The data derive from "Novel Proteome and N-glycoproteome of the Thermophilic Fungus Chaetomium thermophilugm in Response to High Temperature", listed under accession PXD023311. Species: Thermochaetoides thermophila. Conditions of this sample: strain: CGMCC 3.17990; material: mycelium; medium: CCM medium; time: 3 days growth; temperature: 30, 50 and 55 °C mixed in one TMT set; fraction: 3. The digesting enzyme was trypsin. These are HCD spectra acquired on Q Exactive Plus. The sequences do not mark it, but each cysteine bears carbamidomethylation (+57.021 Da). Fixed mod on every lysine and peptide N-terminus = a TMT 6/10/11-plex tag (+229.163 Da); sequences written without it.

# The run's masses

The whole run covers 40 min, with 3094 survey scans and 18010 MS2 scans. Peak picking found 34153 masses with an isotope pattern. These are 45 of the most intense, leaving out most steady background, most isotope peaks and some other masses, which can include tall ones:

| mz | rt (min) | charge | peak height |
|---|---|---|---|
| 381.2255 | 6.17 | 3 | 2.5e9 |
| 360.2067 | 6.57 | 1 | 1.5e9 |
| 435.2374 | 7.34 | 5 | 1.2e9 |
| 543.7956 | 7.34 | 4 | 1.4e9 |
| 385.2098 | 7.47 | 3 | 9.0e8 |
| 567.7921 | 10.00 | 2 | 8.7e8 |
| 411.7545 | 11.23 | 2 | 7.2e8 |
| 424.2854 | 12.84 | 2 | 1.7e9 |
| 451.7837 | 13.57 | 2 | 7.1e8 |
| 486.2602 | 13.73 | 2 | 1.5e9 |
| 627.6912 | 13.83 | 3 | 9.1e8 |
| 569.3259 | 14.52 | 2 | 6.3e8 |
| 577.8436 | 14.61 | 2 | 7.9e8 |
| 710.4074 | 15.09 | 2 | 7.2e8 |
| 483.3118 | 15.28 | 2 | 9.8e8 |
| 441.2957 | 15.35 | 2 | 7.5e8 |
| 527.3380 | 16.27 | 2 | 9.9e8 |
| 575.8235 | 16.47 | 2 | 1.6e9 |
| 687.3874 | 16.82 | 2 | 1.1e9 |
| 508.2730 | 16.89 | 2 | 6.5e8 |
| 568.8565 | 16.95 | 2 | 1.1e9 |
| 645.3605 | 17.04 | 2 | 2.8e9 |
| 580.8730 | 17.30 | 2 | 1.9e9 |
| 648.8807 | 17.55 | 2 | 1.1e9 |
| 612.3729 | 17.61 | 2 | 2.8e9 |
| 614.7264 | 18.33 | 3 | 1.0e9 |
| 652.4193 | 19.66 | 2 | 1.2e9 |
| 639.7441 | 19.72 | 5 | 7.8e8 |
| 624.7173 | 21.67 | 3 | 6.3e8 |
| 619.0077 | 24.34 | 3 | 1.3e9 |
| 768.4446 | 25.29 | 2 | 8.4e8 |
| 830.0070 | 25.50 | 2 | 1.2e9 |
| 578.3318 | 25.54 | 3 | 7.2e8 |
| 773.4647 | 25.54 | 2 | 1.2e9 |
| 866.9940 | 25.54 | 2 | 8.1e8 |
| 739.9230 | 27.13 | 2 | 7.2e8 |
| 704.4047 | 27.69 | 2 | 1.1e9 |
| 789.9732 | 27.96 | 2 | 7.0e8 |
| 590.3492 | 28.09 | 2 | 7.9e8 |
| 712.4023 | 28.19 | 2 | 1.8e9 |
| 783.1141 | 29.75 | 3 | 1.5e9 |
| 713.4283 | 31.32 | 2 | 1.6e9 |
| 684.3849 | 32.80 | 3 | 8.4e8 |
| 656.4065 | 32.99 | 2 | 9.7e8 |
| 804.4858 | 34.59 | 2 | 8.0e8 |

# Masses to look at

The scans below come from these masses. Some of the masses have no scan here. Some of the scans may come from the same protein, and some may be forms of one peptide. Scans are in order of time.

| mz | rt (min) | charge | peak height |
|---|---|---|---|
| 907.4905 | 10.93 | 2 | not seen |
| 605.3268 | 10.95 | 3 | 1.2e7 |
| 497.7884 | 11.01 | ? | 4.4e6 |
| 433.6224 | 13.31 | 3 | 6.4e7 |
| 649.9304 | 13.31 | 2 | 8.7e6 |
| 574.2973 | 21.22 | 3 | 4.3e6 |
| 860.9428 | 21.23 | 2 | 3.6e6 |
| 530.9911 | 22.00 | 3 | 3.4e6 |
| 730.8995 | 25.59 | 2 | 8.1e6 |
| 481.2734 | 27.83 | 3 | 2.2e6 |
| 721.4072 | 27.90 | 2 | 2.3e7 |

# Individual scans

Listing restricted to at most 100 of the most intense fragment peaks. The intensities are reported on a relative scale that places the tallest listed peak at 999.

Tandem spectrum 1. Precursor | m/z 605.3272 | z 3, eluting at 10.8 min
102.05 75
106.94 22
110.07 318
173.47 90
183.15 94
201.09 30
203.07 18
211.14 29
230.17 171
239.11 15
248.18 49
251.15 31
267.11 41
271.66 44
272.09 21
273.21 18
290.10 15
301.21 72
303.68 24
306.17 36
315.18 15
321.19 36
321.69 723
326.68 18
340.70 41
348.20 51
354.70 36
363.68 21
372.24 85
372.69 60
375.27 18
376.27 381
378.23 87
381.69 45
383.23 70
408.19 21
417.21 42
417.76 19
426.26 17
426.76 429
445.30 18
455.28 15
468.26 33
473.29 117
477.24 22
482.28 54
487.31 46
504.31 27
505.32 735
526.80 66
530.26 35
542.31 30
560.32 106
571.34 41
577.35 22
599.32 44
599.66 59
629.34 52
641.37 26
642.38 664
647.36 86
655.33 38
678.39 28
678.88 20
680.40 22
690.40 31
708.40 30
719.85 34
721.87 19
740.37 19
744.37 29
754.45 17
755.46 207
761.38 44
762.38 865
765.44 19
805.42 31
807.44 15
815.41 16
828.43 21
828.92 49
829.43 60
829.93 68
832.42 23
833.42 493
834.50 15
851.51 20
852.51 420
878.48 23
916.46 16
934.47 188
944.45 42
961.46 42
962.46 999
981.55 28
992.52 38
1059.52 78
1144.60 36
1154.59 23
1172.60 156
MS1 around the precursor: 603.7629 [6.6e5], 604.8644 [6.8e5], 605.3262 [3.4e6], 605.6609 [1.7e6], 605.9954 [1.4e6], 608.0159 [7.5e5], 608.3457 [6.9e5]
Assignment: AATSSDAEPLHEK 0.99
From: Terpene cyclase/mutase family member (CTHT_0027770, G0S783, Chaetomium thermophilum)
Fragment matches: 102.05 [Imm-E], 110.07 [Imm-H], 183.15 [int(PL-CO)], 201.09 [int(AE)], 203.07 [int(SD)], 211.14 [int(PL)], 230.17 [whole tag], 239.11 [int(HE-CO)], 251.15 [int(LH)], 267.11 [int(HE)], 272.09 [int(SSD-H2O)], 273.21 [a1], 290.10 [int(SSD)], 301.21 [b1], 321.69 [y3 2+], 348.20 [int(PLH)], 372.24 [b2], 376.27 [y1], 378.23 [y4 2+], 417.76 [y5-H2O 2+], 426.76 [y5 2+], 445.30 [a3], 455.28 [b3-H2O], 473.29 [b3], 477.24 [int(EPLH)], 482.28 [y6-H2O 2+], 487.31 [y2-H2O], 505.32 [y2], 526.80 [y7 2+], 542.31 [b4-H2O], 560.32 [b4], 599.32 [precursor-H2O 3+], 599.66 [precursor-H2O 3+ 13C], 629.34 [b5-H2O], 642.38 [y3], 647.36 [b5], 655.33 [b11 2+], 719.85 [b12 2+], 721.87 [y11 2+], 744.37 [b6-H2O], 755.46 [y4], 762.38 [b6], 805.42 [a7], 815.41 [b7-H2O], 833.42 [b7], 834.50 [y5-H2O], 852.51 [y5], 934.47 [a8], 944.45 [b8-H2O], 962.46 [b8], 981.55 [y6], 1059.52 [b9], 1144.60 [a10], 1154.59 [b10-H2O], 1172.60 [b10]

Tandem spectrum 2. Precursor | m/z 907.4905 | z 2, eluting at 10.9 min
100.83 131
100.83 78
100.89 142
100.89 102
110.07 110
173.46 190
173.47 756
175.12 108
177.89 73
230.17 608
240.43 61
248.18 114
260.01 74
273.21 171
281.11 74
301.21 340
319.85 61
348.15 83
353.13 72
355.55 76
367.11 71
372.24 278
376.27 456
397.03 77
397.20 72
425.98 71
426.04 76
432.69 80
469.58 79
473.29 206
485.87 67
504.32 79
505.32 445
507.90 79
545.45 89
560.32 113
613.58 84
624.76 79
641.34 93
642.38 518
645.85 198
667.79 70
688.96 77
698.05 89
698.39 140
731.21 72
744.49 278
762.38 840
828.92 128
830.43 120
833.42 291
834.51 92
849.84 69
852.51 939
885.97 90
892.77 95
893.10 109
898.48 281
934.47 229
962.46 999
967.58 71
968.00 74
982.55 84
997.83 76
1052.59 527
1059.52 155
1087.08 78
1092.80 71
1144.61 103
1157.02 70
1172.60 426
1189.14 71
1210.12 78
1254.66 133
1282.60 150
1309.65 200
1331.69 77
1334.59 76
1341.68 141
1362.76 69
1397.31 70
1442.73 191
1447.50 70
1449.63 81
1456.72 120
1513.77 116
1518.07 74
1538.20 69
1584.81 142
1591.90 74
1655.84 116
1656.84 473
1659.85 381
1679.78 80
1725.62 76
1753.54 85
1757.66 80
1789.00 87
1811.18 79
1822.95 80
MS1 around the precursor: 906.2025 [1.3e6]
The same neutral mass as scan 1, at another charge and at about the same time. The peaks in common include that scan's b7, b8, b9, b10, y1, y2, y3 and y5.
Assignment: AATSSDAEPLHEK 0.99
From: Terpene cyclase/mutase family member (CTHT_0027770, G0S783, Chaetomium thermophilum)
Fragment matches: 110.07 [Imm-H], 230.17 [whole tag], 273.21 [a1], 301.21 [b1], 372.24 [b2], 376.27 [y1], 473.29 [b3], 505.32 [y2], 560.32 [b4], 642.38 [y3], 762.38 [b6], 833.42 [b7], 834.51 [y5-H2O], 852.51 [y5], 898.48 [precursor-H2O 2+], 934.47 [a8], 962.46 [b8], 1052.59 [y7], 1059.52 [b9], 1144.61 [a10], 1172.60 [b10], 1254.66 [y9], 1309.65 [b11], 1341.68 [y10], 1442.73 [y11], 1513.77 [y12]

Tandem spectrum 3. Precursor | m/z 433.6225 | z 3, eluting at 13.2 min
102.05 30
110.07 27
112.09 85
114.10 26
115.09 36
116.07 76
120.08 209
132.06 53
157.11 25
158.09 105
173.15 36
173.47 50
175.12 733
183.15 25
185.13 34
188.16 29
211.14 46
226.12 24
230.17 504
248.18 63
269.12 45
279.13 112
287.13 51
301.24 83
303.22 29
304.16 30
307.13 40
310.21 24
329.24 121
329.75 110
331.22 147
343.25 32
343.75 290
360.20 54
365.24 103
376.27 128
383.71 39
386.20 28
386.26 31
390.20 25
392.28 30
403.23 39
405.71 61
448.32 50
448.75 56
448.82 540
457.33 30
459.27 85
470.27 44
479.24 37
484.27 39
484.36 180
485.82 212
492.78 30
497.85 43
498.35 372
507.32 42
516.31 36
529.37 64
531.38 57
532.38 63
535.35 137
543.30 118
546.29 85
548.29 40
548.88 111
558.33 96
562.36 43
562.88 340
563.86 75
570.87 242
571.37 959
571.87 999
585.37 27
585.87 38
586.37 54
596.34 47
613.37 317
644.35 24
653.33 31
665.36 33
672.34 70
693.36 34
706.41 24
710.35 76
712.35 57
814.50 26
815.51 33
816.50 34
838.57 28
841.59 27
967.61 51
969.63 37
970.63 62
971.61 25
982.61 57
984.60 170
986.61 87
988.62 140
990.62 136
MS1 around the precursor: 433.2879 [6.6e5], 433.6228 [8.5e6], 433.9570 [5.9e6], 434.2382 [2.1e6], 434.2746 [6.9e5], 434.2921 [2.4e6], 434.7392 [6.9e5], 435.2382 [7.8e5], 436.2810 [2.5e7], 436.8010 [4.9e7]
Assignment: VKPLVER 0.99
From: Terpene cyclase/mutase family member (CTHT_0027770, G0S783, Chaetomium thermophilum)
Fragment matches: 102.05 [Imm-E], 112.09 [Imm-R-NH3], 157.11 [y1-H2O], 158.09 [y1-NH3], 175.12 [y1], 230.17 [whole tag], 287.13 [y2-NH3], 301.24 [a1], 304.16 [y2], 310.21 [int(PLV)], 329.24 [b1], 343.75 [b2 2+], 386.20 [y3-NH3], 392.28 [b3 2+], 403.23 [y3], 448.82 [b4 2+], 485.82 [y6 2+], 498.35 [b5 2+], 516.31 [y4], 562.88 [b6 2+], 596.34 [y5-NH3], 613.37 [y5], 970.63 [y6]

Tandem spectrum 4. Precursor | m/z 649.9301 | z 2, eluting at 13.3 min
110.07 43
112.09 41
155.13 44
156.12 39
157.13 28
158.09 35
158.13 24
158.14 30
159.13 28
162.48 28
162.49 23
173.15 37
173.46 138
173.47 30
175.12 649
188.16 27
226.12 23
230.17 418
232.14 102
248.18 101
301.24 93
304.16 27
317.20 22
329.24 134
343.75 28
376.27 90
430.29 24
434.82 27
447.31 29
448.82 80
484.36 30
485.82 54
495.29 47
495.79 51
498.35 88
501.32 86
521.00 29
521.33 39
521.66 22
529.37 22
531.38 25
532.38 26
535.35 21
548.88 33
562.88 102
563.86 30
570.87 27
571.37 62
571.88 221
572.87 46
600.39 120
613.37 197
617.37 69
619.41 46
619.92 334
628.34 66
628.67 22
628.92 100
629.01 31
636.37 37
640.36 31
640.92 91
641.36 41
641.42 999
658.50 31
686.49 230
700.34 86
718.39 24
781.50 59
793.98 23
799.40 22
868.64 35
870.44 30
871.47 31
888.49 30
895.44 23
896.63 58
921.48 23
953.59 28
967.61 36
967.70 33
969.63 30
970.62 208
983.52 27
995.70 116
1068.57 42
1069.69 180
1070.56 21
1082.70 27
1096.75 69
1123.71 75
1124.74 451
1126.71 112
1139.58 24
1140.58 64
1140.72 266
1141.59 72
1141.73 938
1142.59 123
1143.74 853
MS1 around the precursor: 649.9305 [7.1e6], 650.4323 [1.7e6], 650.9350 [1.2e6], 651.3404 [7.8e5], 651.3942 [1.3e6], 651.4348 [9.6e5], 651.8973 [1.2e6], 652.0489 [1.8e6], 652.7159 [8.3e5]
Same neutral mass as scan 3, in a different charge state and at about the same time. The peaks in common include scan 3's b4 2+, b5 2+, b6 2+, y1, y2, y5, y6 and y6 2+.
Assignment: VKPLVER 0.90
From: Terpene cyclase/mutase family member (CTHT_0027770, G0S783, Chaetomium thermophilum)
Fragment matches: 112.09 [Imm-R-NH3], 158.09 [y1-NH3], 175.12 [y1], 230.17 [whole tag], 301.24 [a1], 304.16 [y2], 329.24 [b1], 448.82 [b4 2+], 485.82 [y6 2+], 498.35 [b5 2+], 562.88 [b6 2+], 613.37 [y5], 640.92 [precursor-H2O 2+], 641.42 [precursor-NH3 2+], 658.50 [a2], 686.49 [b2], 868.64 [a4], 896.63 [b4], 953.59 [y6-NH3], 967.70 [a5], 970.62 [y6], 995.70 [b5], 1096.75 [a6], 1124.74 [b6]

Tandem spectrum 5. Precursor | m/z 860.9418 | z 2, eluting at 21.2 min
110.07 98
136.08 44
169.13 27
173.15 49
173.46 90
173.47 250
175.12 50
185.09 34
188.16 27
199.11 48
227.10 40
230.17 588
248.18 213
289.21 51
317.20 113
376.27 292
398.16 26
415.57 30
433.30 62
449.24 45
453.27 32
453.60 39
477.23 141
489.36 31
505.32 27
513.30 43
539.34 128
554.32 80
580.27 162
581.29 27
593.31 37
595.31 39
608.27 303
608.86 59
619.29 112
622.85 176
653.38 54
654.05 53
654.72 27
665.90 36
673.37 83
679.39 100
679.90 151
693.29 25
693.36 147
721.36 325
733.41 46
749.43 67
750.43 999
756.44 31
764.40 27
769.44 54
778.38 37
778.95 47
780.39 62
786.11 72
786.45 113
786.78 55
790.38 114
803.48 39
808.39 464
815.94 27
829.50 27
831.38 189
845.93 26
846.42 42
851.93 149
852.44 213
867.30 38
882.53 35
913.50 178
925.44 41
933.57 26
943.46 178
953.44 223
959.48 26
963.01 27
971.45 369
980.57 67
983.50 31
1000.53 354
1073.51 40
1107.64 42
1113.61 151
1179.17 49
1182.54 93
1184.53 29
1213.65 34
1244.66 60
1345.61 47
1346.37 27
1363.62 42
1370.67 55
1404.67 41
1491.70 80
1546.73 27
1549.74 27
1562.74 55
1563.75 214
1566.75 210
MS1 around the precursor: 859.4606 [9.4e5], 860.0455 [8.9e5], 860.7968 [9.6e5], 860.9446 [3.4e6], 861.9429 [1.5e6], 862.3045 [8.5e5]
Assignment: SCMISYPNYK 0.99
From: Terpene cyclase/mutase family member (CTHT_0027770, G0S783, Chaetomium thermophilum)
Fragment matches: 136.08 [Imm-Y], 230.17 [whole tag], 289.21 [a1], 317.20 [b1], 376.27 [y1], 449.24 [a2], 477.23 [b2], 539.34 [y2], 580.27 [a3], 608.27 [b3], 653.38 [y3], 693.36 [a4], 721.36 [b4], 733.41 [y4-NH3], 750.43 [y4], 780.39 [a5], 790.38 [b5-H2O], 808.39 [b5], 851.93 [precursor-H2O 2+], 852.44 [precursor-NH3 2+], 913.50 [y5], 943.46 [a6], 953.44 [b6-H2O], 971.45 [b6], 983.50 [y6-NH3], 1000.53 [y6], 1113.61 [y7], 1182.54 [b8], 1244.66 [y8], 1345.61 [b9]

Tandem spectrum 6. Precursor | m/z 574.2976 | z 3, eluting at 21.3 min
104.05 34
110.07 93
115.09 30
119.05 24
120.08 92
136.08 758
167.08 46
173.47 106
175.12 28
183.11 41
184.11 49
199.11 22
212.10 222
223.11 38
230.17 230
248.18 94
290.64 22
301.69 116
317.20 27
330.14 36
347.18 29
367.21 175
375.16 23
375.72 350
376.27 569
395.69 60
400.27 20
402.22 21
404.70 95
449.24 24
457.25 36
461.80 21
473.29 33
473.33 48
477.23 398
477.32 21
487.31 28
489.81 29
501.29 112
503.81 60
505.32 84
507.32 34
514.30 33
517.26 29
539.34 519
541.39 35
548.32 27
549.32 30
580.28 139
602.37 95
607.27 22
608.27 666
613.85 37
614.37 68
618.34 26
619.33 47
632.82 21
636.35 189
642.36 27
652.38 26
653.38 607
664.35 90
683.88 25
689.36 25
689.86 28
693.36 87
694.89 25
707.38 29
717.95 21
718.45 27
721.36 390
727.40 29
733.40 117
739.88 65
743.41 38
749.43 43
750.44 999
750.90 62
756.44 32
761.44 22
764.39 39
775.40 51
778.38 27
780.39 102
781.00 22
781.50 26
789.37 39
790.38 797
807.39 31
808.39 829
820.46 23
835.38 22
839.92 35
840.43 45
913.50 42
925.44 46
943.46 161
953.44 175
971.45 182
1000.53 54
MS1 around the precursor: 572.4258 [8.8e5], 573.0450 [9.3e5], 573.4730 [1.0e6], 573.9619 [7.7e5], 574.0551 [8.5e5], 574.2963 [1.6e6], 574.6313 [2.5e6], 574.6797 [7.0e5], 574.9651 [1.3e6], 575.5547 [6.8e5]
The same neutral mass as scan 5, at another charge and at about the same time. Shared peaks include scan 5's b5, b6, y1, y2, y3, y4, y5 and y6.
Assignment: SCMISYPNYK 0.99
From: Terpene cyclase/mutase family member (CTHT_0027770, G0S783, Chaetomium thermophilum)
Fragment matches: 104.05 [Imm-M], 136.08 [Imm-Y], 184.11 [int(PN-CO)], 212.10 [int(PN)], 230.17 [whole tag], 317.20 [b1], 367.21 [y4-NH3 2+], 375.16 [int(YPN)], 375.72 [y4 2+], 376.27 [y1], 449.24 [a2], 457.25 [y5 2+], 477.23 [b2], 539.34 [y2], 580.28 [a3], 608.27 [b3], 636.35 [y3-NH3], 653.38 [y3], 693.36 [a4], 721.36 [b4], 733.40 [y4-NH3], 750.44 [y4], 780.39 [a5], 790.38 [b5-H2O], 808.39 [b5], 913.50 [y5], 943.46 [a6], 953.44 [b6-H2O], 971.45 [b6], 1000.53 [y6]

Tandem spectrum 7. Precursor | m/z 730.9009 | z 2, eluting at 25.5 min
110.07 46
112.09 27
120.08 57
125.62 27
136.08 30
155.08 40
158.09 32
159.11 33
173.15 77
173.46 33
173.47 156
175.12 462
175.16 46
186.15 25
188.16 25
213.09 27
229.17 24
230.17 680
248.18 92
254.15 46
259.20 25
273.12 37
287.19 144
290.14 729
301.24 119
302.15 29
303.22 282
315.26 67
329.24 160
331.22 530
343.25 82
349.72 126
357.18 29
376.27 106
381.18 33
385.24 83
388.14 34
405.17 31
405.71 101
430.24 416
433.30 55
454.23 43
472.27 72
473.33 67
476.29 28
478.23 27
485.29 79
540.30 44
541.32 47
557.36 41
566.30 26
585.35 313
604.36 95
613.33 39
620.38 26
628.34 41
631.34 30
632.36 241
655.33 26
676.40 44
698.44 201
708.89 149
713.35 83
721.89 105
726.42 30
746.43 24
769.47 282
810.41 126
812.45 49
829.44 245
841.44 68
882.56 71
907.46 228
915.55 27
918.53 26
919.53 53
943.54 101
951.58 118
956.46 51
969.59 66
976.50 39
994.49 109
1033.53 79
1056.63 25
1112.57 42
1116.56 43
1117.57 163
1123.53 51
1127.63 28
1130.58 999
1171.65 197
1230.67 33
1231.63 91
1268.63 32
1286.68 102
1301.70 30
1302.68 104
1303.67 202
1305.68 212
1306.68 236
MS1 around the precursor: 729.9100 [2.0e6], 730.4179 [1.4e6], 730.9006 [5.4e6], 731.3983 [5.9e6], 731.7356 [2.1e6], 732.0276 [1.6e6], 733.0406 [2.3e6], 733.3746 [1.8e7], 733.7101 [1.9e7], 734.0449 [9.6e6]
Assignment: TPGFPTLIDDR 0.99
From: Terpene cyclase/mutase family member (CTHT_0027770, G0S783, Chaetomium thermophilum)
Fragment matches: 112.09 [Imm-R-NH3], 120.08 [Imm-F], 158.09 [y1-NH3], 175.12 [y1], 230.17 [whole tag], 273.12 [y2-NH3], 290.14 [y2], 302.15 [int(PGF)], 303.22 [a1], 331.22 [b1], 388.14 [y3-NH3], 405.17 [y3], 485.29 [b3], 540.30 [int(PTLID)], 604.36 [a4], 613.33 [y5-H2O], 631.34 [y5], 632.36 [b4], 655.33 [int(PTLIDD)], 721.89 [precursor-H2O 2+], 812.45 [b6-H2O], 829.44 [y7], 915.55 [a7], 943.54 [b7], 976.50 [y8], 1033.53 [y9], 1056.63 [b8], 1112.57 [y10-H2O], 1130.58 [y10], 1171.65 [b9], 1286.68 [b10]
Probably co-isolated: GANIIALSVESPPPADPSAR, 3+, precursor 731.07. Ions: 430.24 [y4], 472.27 [b3], 585.35 [b4], 698.44 [b5], 713.35 [y7], 769.47 [b6], 810.41 [y8], 882.56 [b7], 907.46 [y9], 969.59 [b8], 994.49 [y10]

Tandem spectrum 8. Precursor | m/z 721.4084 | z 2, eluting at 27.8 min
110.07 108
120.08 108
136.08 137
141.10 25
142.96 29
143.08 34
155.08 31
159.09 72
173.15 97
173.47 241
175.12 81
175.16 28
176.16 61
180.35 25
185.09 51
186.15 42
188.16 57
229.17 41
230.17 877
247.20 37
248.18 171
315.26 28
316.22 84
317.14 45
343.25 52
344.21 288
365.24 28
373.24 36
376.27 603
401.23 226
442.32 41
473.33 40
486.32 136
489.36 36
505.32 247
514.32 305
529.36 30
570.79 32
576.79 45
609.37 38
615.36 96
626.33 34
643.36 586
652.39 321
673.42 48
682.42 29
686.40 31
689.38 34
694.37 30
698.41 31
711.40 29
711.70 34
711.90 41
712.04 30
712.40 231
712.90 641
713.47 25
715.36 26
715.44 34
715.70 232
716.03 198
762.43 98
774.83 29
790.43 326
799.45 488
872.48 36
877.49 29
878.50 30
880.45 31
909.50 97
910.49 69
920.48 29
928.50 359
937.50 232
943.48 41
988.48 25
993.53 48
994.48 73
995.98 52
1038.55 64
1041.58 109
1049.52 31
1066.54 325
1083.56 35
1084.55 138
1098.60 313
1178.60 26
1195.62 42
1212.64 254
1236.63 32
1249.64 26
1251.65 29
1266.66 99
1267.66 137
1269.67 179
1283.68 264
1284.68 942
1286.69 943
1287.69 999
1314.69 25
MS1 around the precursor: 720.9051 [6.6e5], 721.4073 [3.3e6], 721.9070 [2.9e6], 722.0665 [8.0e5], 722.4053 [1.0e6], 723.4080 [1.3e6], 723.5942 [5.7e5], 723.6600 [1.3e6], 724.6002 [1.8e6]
Assignment: NGLEFFEK 0.99
From: Terpene cyclase/mutase family member (CTHT_0027770, G0S783, Chaetomium thermophilum)
Fragment matches: 120.08 [Imm-F], 230.17 [whole tag], 316.22 [a1], 344.21 [b1], 373.24 [a2], 376.27 [y1], 401.23 [b2], 486.32 [a3], 505.32 [y2], 514.32 [b3], 615.36 [a4], 626.33 [b4-NH3], 643.36 [b4], 652.39 [y3], 712.40 [precursor-H2O 2+], 712.90 [precursor-NH3 2+], 762.43 [a5], 790.43 [b5], 799.45 [y4], 909.50 [a6], 910.49 [y5-H2O], 928.50 [y5], 937.50 [b6], 1038.55 [a7], 1041.58 [y6], 1049.52 [b7-NH3], 1066.54 [b7], 1098.60 [y7]

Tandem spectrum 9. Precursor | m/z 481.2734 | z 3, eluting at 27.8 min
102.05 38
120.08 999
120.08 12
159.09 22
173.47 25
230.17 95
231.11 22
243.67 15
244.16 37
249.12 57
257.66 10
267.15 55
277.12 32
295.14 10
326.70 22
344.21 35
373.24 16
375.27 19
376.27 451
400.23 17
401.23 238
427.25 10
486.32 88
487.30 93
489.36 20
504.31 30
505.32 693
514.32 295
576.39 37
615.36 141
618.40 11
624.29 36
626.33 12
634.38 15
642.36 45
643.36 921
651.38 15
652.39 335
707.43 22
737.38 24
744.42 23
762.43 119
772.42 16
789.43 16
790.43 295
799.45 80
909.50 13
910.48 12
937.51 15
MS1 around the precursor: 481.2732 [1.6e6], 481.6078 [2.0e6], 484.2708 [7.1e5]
Same neutral mass as scan 8, at another charge and at about the same time. Recurring here: that scan's b2, b3, b4, b5, y1, y2, y3 and y4.
Assignment: NGLEFFEK 0.99
From: Terpene cyclase/mutase family member (CTHT_0027770, G0S783, Chaetomium thermophilum)
Fragment matches: 102.05 [Imm-E], 120.08 [Imm-F], 230.17 [whole tag], 244.16 [y2-H2O 2+], 249.12 [int(EF-CO)], 267.15 [int(FF-CO)], 277.12 [int(EF)], 295.14 [int(FF)], 326.70 [y3 2+], 344.21 [b1], 373.24 [a2], 376.27 [y1], 400.23 [y4 2+], 401.23 [b2], 486.32 [a3], 487.30 [y2-H2O], 505.32 [y2], 514.32 [b3], 615.36 [a4], 626.33 [b4-NH3], 634.38 [y3-H2O], 643.36 [b4], 652.39 [y3], 762.43 [a5], 772.42 [b5-H2O], 790.43 [b5], 799.45 [y4], 910.48 [y5-H2O]

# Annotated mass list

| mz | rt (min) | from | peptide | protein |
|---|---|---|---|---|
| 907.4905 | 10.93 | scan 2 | AATSSDAEPLHEK | Terpene cyclase/mutase family member (G0S783) |
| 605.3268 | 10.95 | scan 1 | AATSSDAEPLHEK | Terpene cyclase/mutase family member (G0S783) |
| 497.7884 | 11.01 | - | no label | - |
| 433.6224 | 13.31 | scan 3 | VKPLVER | Terpene cyclase/mutase family member (G0S783) |
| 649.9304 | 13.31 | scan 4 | VKPLVER | Terpene cyclase/mutase family member (G0S783) |
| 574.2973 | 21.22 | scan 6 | SCMISYPNYK | Terpene cyclase/mutase family member (G0S783) |
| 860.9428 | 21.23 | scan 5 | SCMISYPNYK | Terpene cyclase/mutase family member (G0S783) |
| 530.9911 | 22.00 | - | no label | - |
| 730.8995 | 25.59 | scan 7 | TPGFPTLIDDR | Terpene cyclase/mutase family member (G0S783) |
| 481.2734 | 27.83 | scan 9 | NGLEFFEK | Terpene cyclase/mutase family member (G0S783) |
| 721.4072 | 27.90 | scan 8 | NGLEFFEK | Terpene cyclase/mutase family member (G0S783) |

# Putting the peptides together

- Scans 1, 2, 3, 4, 5, 6, 7, 8 and 9: 5 peptides of Terpene cyclase/mutase family member (CTHT_0027770, G0S783, Chaetomium thermophilum). These scans cover residues 8-20, 106-113, 338-344, 500-510 and 726-735 of its 758 residues.